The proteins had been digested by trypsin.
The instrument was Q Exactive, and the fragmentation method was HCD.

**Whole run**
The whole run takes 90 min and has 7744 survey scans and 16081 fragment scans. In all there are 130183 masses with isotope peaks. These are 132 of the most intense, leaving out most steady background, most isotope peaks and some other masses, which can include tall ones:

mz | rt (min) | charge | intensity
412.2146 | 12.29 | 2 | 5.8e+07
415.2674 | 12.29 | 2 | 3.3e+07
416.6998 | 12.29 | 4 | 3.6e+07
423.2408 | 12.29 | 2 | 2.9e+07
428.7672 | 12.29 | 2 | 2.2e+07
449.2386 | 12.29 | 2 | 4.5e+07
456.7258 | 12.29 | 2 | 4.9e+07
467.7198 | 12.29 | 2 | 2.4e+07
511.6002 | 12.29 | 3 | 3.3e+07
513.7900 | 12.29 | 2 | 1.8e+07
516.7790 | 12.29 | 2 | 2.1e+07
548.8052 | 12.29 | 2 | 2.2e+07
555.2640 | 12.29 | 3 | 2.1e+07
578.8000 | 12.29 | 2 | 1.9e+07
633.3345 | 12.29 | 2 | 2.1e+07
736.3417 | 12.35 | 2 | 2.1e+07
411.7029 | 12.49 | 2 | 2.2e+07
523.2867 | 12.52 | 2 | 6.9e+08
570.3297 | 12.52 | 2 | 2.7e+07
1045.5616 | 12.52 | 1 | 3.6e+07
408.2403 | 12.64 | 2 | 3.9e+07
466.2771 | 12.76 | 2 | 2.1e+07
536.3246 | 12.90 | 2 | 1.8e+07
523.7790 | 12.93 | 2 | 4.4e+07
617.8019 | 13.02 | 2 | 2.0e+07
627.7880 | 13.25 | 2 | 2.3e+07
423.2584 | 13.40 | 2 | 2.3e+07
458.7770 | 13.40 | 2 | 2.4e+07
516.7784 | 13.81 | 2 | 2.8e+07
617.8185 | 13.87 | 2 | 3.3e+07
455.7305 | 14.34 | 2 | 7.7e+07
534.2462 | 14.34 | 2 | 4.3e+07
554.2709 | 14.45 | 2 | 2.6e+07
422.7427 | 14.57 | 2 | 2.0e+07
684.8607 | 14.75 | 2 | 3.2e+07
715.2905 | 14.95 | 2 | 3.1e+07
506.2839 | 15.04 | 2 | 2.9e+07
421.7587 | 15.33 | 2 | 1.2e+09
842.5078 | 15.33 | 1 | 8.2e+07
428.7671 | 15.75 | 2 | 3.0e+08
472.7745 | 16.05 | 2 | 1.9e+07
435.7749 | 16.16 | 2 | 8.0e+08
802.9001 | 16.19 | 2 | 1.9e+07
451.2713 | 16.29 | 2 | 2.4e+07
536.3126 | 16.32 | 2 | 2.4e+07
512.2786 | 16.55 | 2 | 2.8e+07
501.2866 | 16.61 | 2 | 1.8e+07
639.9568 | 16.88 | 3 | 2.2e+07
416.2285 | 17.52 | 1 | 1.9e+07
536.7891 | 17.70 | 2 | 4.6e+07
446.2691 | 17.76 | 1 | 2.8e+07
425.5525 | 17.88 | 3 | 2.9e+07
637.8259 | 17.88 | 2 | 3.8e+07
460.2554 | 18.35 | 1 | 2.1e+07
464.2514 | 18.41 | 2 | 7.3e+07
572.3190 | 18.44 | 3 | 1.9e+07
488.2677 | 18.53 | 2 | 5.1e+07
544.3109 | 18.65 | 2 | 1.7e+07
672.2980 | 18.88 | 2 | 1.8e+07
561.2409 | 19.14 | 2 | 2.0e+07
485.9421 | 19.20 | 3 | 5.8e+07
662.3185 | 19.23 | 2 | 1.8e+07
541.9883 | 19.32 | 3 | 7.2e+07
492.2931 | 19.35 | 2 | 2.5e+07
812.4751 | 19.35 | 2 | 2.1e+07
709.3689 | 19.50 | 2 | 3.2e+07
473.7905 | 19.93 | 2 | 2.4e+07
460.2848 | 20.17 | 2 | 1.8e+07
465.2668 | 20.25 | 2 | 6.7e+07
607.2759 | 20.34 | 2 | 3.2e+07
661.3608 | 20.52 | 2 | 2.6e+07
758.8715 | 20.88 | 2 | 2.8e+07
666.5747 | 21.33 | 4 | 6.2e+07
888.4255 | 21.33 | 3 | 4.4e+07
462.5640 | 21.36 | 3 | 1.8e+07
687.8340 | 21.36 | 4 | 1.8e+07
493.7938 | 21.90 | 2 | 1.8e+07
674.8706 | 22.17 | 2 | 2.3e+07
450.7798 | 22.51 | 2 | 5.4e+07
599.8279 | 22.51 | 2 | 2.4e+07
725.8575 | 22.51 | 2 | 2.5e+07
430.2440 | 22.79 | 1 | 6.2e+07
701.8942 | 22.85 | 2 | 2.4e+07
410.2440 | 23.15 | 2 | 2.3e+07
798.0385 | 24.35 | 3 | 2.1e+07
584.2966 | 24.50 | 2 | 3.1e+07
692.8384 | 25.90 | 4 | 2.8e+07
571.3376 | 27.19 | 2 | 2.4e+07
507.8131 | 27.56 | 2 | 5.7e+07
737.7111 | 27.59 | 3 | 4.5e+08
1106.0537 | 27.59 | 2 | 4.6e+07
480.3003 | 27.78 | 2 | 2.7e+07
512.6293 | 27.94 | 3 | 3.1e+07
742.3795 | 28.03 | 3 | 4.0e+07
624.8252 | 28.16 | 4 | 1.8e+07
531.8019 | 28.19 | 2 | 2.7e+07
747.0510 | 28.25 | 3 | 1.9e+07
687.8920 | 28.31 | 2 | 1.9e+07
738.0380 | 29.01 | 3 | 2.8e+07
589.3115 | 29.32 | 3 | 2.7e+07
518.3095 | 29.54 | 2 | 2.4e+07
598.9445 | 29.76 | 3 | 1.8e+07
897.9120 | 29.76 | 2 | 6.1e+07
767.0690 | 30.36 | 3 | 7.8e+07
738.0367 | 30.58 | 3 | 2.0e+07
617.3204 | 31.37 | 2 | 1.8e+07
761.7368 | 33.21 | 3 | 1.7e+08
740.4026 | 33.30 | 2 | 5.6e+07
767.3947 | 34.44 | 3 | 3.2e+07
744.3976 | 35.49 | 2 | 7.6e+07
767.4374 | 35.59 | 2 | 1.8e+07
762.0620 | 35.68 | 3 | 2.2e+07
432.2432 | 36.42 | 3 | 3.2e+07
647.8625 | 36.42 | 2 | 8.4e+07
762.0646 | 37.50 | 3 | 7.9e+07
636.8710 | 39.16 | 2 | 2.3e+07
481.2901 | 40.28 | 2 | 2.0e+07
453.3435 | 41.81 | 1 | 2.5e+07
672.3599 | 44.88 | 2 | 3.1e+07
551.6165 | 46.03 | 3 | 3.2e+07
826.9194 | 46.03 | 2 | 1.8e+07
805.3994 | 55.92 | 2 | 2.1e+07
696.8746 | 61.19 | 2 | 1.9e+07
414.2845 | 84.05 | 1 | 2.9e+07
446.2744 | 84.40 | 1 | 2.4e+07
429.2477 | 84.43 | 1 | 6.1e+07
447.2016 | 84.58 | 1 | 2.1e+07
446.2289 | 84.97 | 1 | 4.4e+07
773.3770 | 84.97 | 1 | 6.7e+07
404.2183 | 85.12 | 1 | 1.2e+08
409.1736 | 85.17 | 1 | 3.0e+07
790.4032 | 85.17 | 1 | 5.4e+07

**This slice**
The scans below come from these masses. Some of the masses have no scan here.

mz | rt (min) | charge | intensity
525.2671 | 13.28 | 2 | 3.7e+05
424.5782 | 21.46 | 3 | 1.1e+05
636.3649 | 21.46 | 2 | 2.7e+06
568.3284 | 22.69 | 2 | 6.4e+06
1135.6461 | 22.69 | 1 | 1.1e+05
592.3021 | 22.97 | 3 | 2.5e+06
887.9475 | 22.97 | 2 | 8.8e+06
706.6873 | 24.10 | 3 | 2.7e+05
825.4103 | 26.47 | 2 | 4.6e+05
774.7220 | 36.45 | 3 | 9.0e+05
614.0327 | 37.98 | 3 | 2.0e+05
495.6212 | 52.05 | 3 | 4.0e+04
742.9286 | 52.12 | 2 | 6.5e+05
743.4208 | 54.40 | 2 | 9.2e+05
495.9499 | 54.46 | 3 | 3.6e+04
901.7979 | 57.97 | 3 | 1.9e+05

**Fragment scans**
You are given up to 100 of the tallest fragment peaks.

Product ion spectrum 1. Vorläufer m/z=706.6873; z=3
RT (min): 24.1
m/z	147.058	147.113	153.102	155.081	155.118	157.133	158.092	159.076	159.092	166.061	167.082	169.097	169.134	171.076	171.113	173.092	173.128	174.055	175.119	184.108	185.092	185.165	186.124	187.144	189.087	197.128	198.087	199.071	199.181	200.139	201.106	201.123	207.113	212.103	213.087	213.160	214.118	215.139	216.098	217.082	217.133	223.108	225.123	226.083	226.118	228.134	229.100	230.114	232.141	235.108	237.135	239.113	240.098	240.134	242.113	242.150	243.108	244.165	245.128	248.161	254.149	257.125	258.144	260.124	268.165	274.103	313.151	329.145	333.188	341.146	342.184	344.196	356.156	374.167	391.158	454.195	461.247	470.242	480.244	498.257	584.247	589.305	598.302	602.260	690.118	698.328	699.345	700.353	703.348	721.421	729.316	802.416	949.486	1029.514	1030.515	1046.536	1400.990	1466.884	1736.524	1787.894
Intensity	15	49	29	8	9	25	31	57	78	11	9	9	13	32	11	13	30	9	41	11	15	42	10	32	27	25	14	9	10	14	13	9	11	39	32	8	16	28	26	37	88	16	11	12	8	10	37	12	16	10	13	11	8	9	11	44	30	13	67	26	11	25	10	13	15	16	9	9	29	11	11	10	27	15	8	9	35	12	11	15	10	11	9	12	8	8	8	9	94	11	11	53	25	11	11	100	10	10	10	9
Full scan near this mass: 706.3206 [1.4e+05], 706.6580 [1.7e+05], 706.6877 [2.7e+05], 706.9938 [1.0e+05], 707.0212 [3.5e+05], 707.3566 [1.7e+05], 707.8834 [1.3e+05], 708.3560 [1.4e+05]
Call: TGTNPMLQQTPFVNQQTGR
Estimated probability: 0.99
Explained peaks: y1-NH3 158.092; b2 159.076; y1 175.119; y2 232.141; b3-H2O 242.113; b3 260.124; internal-TNP 313.151; y3 333.188; internal-PML 342.184; internal-PFV 344.196; b4-H2O 356.156; b4 374.167; b5-NH3 454.195; y4 461.247; internal-PMLQ 470.242; b6-H2O 584.247; y5 589.305; internal-PMLQQ 598.302; b6 602.260; internal-PMLQQT 699.345; y6 703.348; y7 802.416; y8 949.486; y9-NH3 1029.514; y9-NH3 isotope 1030.515; y9 1046.536

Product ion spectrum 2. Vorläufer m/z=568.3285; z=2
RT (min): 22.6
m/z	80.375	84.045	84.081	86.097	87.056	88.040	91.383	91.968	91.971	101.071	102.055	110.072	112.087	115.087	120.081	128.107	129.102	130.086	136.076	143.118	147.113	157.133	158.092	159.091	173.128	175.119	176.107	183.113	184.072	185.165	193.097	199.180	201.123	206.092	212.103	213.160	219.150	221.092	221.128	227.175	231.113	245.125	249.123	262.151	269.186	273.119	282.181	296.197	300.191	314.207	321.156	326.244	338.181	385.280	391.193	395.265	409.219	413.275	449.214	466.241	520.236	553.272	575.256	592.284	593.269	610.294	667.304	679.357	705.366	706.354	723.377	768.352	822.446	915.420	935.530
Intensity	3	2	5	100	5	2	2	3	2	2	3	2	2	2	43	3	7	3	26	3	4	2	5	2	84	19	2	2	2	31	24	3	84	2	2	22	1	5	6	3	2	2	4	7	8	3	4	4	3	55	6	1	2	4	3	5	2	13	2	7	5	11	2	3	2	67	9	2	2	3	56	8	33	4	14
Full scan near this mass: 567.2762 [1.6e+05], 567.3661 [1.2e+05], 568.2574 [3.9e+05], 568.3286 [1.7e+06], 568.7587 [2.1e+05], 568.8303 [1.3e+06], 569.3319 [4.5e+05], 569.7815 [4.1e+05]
Call: SIIVLGSGAYR
Estimated probability: 0.99
Explained peaks: immonium L/I 86.097; immonium R-NH3 112.087; immonium Y 136.076; y1-NH3 158.092; a2 173.128; y1 175.119; b2-H2O 183.113; internal-IV-CO 185.165; internal-II-CO 199.180; b2 201.123; internal-IV 213.160; internal-II 227.175; internal-GSGA 273.119; b3-H2O 296.197; b3 314.207; y2-NH3 321.156; internal-IIV 326.244; y2 338.181; a4 385.280; b4-H2O 395.265; y3 409.219; b4 413.275; y4-NH3 449.214; y4 466.241; y5 553.272; y6-H2O 592.284; y6-NH3 593.269; y6 610.294; y7-H2O 705.366; y7-NH3 706.354; y7 723.377; y8 822.446; y9 935.530

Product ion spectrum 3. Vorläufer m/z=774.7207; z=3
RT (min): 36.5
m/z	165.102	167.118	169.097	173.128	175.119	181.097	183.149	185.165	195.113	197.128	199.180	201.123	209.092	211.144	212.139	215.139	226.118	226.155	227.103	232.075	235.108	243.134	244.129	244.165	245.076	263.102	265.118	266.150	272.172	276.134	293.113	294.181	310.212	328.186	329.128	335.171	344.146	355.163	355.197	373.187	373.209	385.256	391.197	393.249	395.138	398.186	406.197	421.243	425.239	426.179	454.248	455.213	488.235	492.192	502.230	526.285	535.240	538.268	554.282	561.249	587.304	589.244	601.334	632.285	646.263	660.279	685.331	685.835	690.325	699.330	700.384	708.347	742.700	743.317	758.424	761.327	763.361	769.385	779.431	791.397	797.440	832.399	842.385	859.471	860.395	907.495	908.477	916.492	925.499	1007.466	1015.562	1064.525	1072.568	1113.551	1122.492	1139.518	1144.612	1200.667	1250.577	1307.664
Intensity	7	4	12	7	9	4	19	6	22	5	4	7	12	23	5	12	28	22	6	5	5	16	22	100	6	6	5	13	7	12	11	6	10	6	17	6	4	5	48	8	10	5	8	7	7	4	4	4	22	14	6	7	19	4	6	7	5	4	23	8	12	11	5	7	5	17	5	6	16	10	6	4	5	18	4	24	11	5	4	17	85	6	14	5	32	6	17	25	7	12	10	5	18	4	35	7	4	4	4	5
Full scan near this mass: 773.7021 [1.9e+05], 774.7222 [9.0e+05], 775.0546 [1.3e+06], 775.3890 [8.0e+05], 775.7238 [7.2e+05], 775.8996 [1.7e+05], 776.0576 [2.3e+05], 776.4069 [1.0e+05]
Call: PPAC(+57.02)YATVFDKFQPLVDEPK
Estimated probability: 0.99
Explained peaks: a2 167.118; internal-PA 169.097; internal-TV-CO 173.128; internal-PL-CO 183.149; b2 195.113; internal-TV 201.123; internal-EP-H2O 209.092; internal-PL 211.144; internal-QP 226.118; y2-H2O 226.155; internal-EP 227.103; internal-AC(+57.02) 232.075; internal-YA 235.108; internal-DK 244.129; y2 244.165; internal-DE 245.076; internal-FD 263.102; b3 266.150; internal-FQ 276.134; internal-PLV 310.212; internal-LVD 328.186; internal-PAC(+57.02) 329.128; internal-VDE 344.146; y3-H2O 355.197; internal-FQP 373.187; y3 373.209; internal-FDK 391.197; internal-AC(+57.02)Y 395.138; a4 398.186; internal-PLVD 425.239; b4 426.179; y8-H2O^2+ 454.248; y4 488.235; internal-PAC(+57.02)Y 492.192; internal-FDKF 538.268; internal-PLVDE 554.282; a5 561.249; y5 587.304; b5 589.244; a6 632.285; b6 660.279; b12-H2O^2+ 690.325; b12^2+ 699.330; y6 700.384; b7-H2O 743.317; b7 761.327; b13^2+ 763.361; y7-H2O 779.431; y7 797.440; a8 832.399; b8-H2O 842.385; b8 860.395; y8-H2O 907.495; y8-NH3 908.477; y8 925.499; b9 1007.466; y18^2+ 1064.525; y9 1072.568; b10 1122.492; y10 1200.667; b11 1250.577

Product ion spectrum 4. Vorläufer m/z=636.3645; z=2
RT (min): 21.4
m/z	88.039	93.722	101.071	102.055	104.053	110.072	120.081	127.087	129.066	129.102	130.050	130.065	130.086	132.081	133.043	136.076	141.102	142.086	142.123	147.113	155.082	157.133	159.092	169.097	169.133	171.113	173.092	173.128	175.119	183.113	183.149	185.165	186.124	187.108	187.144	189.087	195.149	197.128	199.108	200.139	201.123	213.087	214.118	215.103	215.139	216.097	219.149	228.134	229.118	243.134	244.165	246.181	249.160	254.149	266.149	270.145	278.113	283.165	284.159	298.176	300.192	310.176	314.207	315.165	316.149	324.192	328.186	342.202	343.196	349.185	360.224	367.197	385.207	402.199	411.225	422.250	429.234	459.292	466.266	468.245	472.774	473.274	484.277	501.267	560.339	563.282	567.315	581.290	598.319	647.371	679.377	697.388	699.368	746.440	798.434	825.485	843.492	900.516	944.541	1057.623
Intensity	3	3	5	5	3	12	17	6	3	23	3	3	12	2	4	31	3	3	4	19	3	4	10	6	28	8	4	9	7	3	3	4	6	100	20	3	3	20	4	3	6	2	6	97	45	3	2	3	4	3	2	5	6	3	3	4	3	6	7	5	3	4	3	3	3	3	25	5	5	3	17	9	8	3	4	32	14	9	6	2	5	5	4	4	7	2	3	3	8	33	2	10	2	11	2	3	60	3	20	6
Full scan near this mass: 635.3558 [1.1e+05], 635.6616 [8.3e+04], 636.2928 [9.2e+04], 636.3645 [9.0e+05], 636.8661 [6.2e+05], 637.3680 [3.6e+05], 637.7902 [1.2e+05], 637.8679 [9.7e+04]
Call: DVITPVSTVNVK
Estimated probability: 0.99
Explained peaks: a1 88.039; y1-H2O 129.102; y1-NH3 130.086; y1 147.113; internal-PV-CO 169.133; internal-TP-CO 171.113; internal-TV-CO 173.128; internal-TV-H2O 183.113; internal-VN-CO 186.124; a2 187.108; internal-IT-CO 187.144; internal-ST 189.087; internal-PV 197.128; internal-TP 199.108; internal-TV 201.123; internal-VN 214.118; b2 215.103; internal-IT 215.139; y2 246.181; internal-PVS-H2O 266.149; internal-PVS 284.159; internal-TPV 298.176; a3 300.192; b3-H2O 310.176; internal-VIT 314.207; internal-TVN 315.165; y6^2+ 324.192; b3 328.186; y3-NH3 343.196; y3 360.224; internal-TPVS 385.207; internal-STVN 402.199; b4-H2O 411.225; y8^2+ 422.250; b4 429.234; y4 459.292; y9^2+ 472.774; y9^2+ isotope 473.274; internal-PVSTV 484.277; y5 560.339; internal-PVSTVN 598.319; y6 647.371; y7 746.440; y8-H2O 825.485; y8 843.492; y9 944.541; y10 1057.623

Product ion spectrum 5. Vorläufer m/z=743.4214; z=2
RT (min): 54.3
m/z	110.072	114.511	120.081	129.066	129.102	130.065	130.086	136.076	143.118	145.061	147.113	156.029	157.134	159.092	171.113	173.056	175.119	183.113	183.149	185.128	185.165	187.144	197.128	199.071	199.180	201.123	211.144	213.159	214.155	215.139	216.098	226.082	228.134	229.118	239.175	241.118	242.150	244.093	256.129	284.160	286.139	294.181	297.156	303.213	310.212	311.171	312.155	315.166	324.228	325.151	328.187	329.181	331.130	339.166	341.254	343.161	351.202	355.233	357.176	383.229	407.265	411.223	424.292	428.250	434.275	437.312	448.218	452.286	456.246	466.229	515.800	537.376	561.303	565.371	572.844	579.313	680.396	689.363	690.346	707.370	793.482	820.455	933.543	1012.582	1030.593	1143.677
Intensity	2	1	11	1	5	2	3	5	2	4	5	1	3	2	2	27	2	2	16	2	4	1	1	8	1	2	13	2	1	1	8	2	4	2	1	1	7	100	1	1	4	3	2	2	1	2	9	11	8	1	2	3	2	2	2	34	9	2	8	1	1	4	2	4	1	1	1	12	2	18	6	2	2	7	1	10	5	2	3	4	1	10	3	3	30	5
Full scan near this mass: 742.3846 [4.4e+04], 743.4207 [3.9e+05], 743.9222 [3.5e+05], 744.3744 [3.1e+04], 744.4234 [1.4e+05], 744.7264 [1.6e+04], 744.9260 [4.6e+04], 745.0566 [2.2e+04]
Call: DGAVLPILQIN(+0.98)GFK
Estimated probability: 0.99
Explained peaks: immonium F 120.081; internal-GA 129.066; y1-H2O 129.102; y1-NH3 130.086; internal-AV-CO 143.118; a2 145.061; y1 147.113; internal-AV 171.113; b2 173.056; internal-LP-CO 183.149; internal-VL-CO 185.165; internal-IN(+0.98)-CO 201.123; internal-LP 211.144; internal-VL 213.159; internal-LQ-CO 214.155; a3 216.098; b3-H2O 226.082; internal-GAV 228.134; internal-IN(+0.98) 229.118; internal-LQ 242.150; b3 244.093; internal-IN(+0.98)G 286.139; y2 294.181; internal-VLP 310.212; a4 315.166; internal-LPI 324.228; b4-H2O 325.151; b4 343.161; y3 351.202; internal-ILQ 355.233; internal-QIN(+0.98) 357.176; a5 428.250; internal-LPIL 437.312; y4-H2O 448.218; internal-PILQ 452.286; b5 456.246; y4 466.229; y9^2+ 515.800; internal-PILQI 565.371; y5 579.313; internal-PILQIN(+0.98) 680.396; y6-NH3 690.346; y6 707.370; y7 820.455; y8 933.543; y9 1030.593; y10 1143.677

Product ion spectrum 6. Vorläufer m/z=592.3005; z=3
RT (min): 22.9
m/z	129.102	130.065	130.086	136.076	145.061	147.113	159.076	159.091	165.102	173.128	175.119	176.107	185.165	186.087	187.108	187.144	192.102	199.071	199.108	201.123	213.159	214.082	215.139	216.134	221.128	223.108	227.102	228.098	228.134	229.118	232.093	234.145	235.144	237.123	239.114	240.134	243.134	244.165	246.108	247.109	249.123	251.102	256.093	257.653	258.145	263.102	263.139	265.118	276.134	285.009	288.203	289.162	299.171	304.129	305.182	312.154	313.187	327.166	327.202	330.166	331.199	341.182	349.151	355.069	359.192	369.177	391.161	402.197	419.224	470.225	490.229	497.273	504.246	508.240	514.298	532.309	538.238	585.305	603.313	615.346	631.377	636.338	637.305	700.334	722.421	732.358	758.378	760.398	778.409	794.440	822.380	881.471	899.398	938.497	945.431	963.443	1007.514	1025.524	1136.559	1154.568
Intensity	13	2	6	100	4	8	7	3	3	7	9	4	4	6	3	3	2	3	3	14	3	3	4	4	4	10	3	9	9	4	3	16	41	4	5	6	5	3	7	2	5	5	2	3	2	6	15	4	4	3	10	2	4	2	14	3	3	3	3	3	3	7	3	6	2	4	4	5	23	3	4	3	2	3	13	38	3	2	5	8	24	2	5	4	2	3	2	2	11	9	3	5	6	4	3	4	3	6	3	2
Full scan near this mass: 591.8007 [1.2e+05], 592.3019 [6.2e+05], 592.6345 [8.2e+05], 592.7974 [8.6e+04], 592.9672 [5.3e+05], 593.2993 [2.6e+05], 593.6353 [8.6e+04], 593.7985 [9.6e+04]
Call: VYTGSLESGSYVLNASK
Estimated probability: 0.99
Explained peaks: y1-H2O 129.102; y1-NH3 130.086; immonium Y 136.076; internal-GS 145.061; y1 147.113; internal-TG 159.076; internal-SL-CO 173.128; internal-VL-CO 185.165; internal-NA 186.087; internal-SL 201.123; internal-VL 213.159; internal-SGS-H2O 214.082; internal-LE-CO 215.139; y2-H2O 216.134; internal-SY-CO 223.108; internal-TGS-H2O 228.098; internal-LN 228.134; internal-SGS 232.093; y2 234.145; a2 235.144; internal-YT-CO 237.123; internal-LE 243.134; internal-TGS 246.108; internal-YT-H2O 247.109; internal-SY 251.102; y5-H2O^2+ 257.653; y5-NH3^2+ 258.145; b2 263.139; internal-YT 265.118; internal-LNA 299.171; y3 305.182; internal-SLE-H2O 312.154; internal-VLN 327.202; internal-SLE 330.166; internal-TGSL 359.192; y4-NH3 402.197; y4 419.224; b5-H2O 490.229; b5 508.240; y5-H2O 514.298; y5 532.309; b6-H2O 603.313; y6 631.377; b7-H2O 732.358; y7 794.440; y8 881.471; y9 938.497; b10-H2O 963.443; y10-H2O 1007.514; y10 1025.524; y11-H2O 1136.559; y11 1154.568

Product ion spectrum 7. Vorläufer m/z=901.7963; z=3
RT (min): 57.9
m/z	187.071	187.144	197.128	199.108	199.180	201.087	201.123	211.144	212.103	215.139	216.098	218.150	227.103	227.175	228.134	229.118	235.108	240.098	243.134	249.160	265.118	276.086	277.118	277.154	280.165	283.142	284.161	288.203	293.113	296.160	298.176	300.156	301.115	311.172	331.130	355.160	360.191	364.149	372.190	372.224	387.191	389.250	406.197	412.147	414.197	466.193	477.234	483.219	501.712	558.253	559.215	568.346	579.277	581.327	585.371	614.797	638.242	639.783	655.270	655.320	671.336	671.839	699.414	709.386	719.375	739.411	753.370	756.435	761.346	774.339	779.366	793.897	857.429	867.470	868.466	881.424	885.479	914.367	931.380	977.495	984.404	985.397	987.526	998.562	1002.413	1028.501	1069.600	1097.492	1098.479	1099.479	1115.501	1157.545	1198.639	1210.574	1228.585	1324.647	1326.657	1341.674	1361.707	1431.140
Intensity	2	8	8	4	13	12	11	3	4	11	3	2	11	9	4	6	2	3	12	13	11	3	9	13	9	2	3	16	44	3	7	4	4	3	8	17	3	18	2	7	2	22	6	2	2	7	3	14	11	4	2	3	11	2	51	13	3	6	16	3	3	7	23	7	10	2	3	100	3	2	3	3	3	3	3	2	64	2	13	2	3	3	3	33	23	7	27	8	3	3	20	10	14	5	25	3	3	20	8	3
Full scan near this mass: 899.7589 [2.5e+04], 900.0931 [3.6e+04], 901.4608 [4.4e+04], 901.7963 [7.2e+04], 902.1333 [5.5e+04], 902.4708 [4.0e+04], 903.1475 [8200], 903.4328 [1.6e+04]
Call: ILPEQQGDFEALYEALEGNPVTIR with an M+1 precursor
Estimated probability: 0.99
Explained peaks: internal-EG 187.071; internal-TI-CO 187.144; internal-PV 197.128; internal-PE-CO 199.108; a2 199.180; internal-EA 201.087; internal-VT 201.123; internal-LP 211.144; internal-NP 212.103; internal-TI 215.139; internal-PE 227.103; b2 227.175; internal-LE 243.134; internal-LY-CO 249.160; internal-YE-CO 265.118; internal-FE 277.118; internal-LY 277.154; internal-PVT-H2O 280.165; y2 288.203; internal-YE 293.113; internal-PVT 298.176; internal-LEG 300.156; internal-QGD 301.115; internal-NPV 311.172; internal-PEQ 355.160; internal-YEA 364.149; y3-NH3 372.224; y3 389.250; internal-LYE 406.197; internal-LEGN 414.197; internal-EALY 477.234; internal-PEQQ 483.219; y5-NH3 568.346; b5 581.327; y5 585.371; internal-PEQQGD 655.270; y6 699.414; b6 709.386; y7-NH3 739.411; y7 756.435; y8-H2O 867.470; y8-H2O isotope 868.466; y8 885.479; y9 998.562; b9 1028.501; y10 1069.600; b10 1157.545; y11 1198.639; b11-H2O 1210.574; b11 1228.585; b12-NH3 1324.647; b12 1341.674; y12 1361.707

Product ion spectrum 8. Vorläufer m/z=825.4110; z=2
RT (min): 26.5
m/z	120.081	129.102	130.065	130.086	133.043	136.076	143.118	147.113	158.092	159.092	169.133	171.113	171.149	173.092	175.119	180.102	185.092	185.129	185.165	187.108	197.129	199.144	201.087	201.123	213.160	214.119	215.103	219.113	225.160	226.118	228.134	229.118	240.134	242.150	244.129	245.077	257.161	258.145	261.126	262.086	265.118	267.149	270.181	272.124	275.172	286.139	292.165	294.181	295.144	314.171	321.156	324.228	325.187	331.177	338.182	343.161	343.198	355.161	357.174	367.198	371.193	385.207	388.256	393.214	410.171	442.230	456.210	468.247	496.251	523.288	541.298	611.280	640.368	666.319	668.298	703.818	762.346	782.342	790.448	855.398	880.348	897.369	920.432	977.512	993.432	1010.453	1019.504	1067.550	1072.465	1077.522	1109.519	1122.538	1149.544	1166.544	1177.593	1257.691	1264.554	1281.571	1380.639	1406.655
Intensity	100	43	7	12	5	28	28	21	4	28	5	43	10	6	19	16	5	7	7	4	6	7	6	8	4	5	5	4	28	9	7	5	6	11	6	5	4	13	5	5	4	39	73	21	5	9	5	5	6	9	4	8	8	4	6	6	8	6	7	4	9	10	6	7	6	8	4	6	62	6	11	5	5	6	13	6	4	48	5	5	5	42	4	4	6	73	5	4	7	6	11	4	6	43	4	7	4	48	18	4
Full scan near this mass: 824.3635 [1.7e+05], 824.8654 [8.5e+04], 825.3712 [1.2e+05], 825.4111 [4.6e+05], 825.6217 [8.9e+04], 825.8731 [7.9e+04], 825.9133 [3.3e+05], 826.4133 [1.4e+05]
Call: GLVVDGVIDNGDGTYR
Estimated probability: 0.99
Explained peaks: immonium Y 136.076; a2 143.118; y1-NH3 158.092; b2 171.113; internal-VV-CO 171.149; y1 175.119; internal-LV-CO 185.165; internal-VD-CO 187.108; internal-VV 199.144; internal-ID-CO 201.123; internal-LV 213.160; internal-VD 215.103; internal-ID 229.118; internal-TY 265.118; b3 270.181; internal-VDG 272.124; internal-VVD 314.171; y2-NH3 321.156; y2 338.182; internal-IDN 343.161; internal-VVDG 371.193; internal-DGVI 385.207; internal-VIDN 442.230; y4 496.251; b6-H2O 523.288; b6 541.298; y5 611.280; b7 640.368; y6 668.298; y7 782.342; y8-NH3 880.348; y8 897.369; y9-NH3 993.432; y9 1010.453; y10 1109.519; y11 1166.544; y12-NH3 1264.554; y12 1281.571; y13 1380.639

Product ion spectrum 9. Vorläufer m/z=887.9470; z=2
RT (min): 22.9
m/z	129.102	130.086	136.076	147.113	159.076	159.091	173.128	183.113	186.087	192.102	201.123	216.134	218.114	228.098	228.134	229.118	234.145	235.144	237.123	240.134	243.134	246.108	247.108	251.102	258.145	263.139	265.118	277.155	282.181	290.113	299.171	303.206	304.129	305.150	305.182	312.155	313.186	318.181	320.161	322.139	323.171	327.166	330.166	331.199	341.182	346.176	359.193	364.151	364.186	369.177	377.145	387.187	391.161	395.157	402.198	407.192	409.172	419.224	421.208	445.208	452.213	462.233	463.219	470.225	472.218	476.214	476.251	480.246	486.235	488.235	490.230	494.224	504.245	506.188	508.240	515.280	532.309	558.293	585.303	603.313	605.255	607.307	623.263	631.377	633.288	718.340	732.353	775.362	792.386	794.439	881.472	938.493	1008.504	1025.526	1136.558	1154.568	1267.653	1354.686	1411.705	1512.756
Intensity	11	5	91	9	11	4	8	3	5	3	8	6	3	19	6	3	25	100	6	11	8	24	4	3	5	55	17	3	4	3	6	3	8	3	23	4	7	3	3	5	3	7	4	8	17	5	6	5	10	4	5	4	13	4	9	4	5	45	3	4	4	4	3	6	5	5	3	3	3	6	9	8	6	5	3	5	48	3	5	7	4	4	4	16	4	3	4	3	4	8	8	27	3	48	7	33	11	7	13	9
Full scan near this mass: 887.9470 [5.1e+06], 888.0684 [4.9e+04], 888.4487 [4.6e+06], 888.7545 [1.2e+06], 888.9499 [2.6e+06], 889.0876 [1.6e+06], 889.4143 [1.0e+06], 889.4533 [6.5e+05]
Same neutral mass as scan 6, at another charge and at about the same time. Shared peaks include scan 6's y4, y5, y6, y7, y8, y9, y10 and y11.
Call: VYTGSLESGSYVLNASK
Estimated probability: 0.99
Explained peaks: y1-H2O 129.102; y1-NH3 130.086; immonium Y 136.076; y1 147.113; internal-TG 159.076; internal-SL-CO 173.128; internal-SL-H2O 183.113; internal-NA 186.087; internal-SL 201.123; y2-H2O 216.134; internal-TGS-H2O 228.098; internal-LN 228.134; y2 234.145; a2 235.144; internal-YT-CO 237.123; internal-GSL-H2O 240.134; internal-LE 243.134; internal-TGS 246.108; internal-YT-H2O 247.108; internal-SY 251.102; internal-GSL 258.145; b2 263.139; internal-YT 265.118; internal-LNA 299.171; internal-YTG-H2O 304.129; y3 305.182; internal-SLE-H2O 312.155; internal-YTG 322.139; internal-SLE 330.166; b3-H2O 346.176; internal-TGSL 359.193; b3 364.186; internal-GSLE 387.187; internal-SGSY 395.157; y4-NH3 402.198; internal-GSYV 407.192; internal-YTGS 409.172; y4 419.224; b4 421.208; a5 480.246; b5-H2O 490.230; b5 508.240; y5-NH3 515.280; y5 532.309; b6-H2O 603.313; y6 631.377; b7-H2O 732.353; y7 794.439; y8 881.472; y9 938.493; y10-NH3 1008.504; y10 1025.526; y11-H2O 1136.558; y11 1154.568; y12 1267.653; y13 1354.686; y14 1411.705; y15 1512.756

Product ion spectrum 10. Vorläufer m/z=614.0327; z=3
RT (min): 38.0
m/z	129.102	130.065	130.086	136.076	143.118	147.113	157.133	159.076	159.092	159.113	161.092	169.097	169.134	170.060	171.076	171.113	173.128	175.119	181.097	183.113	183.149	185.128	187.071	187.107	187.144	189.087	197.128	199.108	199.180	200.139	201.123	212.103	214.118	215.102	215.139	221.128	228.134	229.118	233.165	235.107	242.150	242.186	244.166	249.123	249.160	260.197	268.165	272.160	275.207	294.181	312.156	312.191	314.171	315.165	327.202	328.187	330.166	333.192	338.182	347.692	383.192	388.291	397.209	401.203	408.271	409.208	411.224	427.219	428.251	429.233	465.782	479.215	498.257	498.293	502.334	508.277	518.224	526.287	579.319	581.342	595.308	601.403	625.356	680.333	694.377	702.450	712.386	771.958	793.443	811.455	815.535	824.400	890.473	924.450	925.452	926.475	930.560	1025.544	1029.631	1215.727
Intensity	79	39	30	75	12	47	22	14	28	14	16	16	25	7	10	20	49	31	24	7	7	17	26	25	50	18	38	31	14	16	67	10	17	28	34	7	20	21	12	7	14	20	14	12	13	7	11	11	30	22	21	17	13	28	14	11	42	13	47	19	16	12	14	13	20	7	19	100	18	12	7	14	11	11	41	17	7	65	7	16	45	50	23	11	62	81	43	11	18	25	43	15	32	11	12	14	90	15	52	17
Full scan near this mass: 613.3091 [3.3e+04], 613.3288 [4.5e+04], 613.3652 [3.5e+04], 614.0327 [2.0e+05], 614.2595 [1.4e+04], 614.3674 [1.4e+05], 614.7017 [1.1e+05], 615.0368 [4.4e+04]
Call: VPTLDVSVVDLTVNLKK
Estimated probability: 0.95
Explained peaks: y1-H2O 129.102; y1-NH3 130.086; y1 147.113; a2 169.134; b2 197.128; y2 275.207; internal-PTL-H2O 294.181; internal-TLD-H2O 312.156; internal-PTL 312.191; internal-VVD 314.171; internal-TVN 315.165; internal-VNL 327.202; internal-LDV 328.187; internal-TLD 330.166; y3 388.291; internal-DVSV 401.203; y7^2+ 408.271; internal-PTLD 427.219; internal-LTVN 428.251; internal-TLDV 429.233; y8^2+ 465.782; a5 498.293; y4 502.334; b5-H2O 508.277; b5 526.287; y5 601.403; b6 625.356; b7-H2O 694.377; y6 702.450; b7 712.386; y14^2+ 771.958; b8-H2O 793.443; b8 811.455; y7 815.535; y8 930.560; b10 1025.544; y9 1029.631; y11 1215.727

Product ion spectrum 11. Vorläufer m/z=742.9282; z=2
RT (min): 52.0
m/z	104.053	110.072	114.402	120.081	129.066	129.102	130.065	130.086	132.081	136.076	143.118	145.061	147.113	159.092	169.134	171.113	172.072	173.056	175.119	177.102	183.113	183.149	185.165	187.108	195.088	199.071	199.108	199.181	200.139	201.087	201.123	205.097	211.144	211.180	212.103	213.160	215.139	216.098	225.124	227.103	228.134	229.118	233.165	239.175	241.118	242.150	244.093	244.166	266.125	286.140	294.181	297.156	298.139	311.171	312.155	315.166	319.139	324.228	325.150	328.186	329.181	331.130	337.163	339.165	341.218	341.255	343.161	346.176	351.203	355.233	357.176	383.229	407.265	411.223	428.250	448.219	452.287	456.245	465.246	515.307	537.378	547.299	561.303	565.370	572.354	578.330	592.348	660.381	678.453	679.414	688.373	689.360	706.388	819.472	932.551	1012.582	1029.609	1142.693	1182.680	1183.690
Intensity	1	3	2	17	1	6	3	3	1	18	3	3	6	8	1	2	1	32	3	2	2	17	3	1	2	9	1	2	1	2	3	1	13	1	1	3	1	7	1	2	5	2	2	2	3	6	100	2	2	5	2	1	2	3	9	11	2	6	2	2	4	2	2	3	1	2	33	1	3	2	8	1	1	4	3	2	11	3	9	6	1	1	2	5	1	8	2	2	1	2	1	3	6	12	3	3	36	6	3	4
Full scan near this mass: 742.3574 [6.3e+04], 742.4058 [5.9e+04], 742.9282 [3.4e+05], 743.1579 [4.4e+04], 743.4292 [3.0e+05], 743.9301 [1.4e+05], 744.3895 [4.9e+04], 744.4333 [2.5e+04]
Compared with scan 5, this peptide measures about 0.99 Da lighter. Recurring here: that scan's b2, b3, b4, b5, y1, y2 and y3. Shifted by that mass: that scan's y4 to 465.246, y5 to 578.330, y6 to 706.388, y7 to 819.472, y8 to 932.551.
Call: DGAVLPILQINGFK
Estimated probability: 0.99
Explained peaks: immonium F 120.081; internal-GA 129.066; y1-H2O 129.102; y1-NH3 130.086; internal-AV-CO 143.118; a2 145.061; y1 147.113; internal-AV 171.113; internal-NG 172.072; b2 173.056; internal-GF-CO 177.102; internal-LP-CO 183.149; internal-VL-CO 185.165; internal-IN-CO 200.139; internal-GF 205.097; internal-LP 211.144; internal-VL 213.160; a3 216.098; internal-IN 228.134; internal-LQ 242.150; b3 244.093; y2 294.181; a4 315.166; internal-NGF 319.139; internal-LPI 324.228; b4-H2O 325.150; internal-GAVL 341.218; b4 343.161; y3 351.203; internal-ILQ 355.233; a5 428.250; y4-NH3 448.219; internal-PILQ 452.287; b5 456.245; y4 465.246; y9^2+ 515.307; y5-NH3 561.303; internal-PILQI 565.370; y5 578.330; internal-PILQIN 679.414; y6-NH3 689.360; y6 706.388; y7 819.472; y8 932.551; y9-NH3 1012.582; y9 1029.609; y10 1142.693

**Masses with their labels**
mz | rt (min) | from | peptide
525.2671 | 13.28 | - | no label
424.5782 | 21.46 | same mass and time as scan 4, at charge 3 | DVITPVSTVNVK
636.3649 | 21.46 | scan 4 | DVITPVSTVNVK
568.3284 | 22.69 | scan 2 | SIIVLGSGAYR
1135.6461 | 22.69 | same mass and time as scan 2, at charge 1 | SIIVLGSGAYR
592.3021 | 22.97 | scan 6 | VYTGSLESGSYVLNASK
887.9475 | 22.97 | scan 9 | VYTGSLESGSYVLNASK
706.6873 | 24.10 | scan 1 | TGTNPMLQQTPFVNQQTGR
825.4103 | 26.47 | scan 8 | GLVVDGVIDNGDGTYR
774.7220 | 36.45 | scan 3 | PPAC(+57.02)YATVFDKFQPLVDEPK
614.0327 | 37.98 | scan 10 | VPTLDVSVVDLTVNLKK
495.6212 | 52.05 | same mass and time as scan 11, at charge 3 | DGAVLPILQINGFK
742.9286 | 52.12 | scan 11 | DGAVLPILQINGFK
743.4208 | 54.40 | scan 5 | DGAVLPILQIN(+0.98)GFK
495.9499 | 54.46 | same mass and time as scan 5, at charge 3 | DGAVLPILQIN(+0.98)GFK
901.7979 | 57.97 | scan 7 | ILPEQQGDFEALYEALEGNPVTIR with an M+1 precursor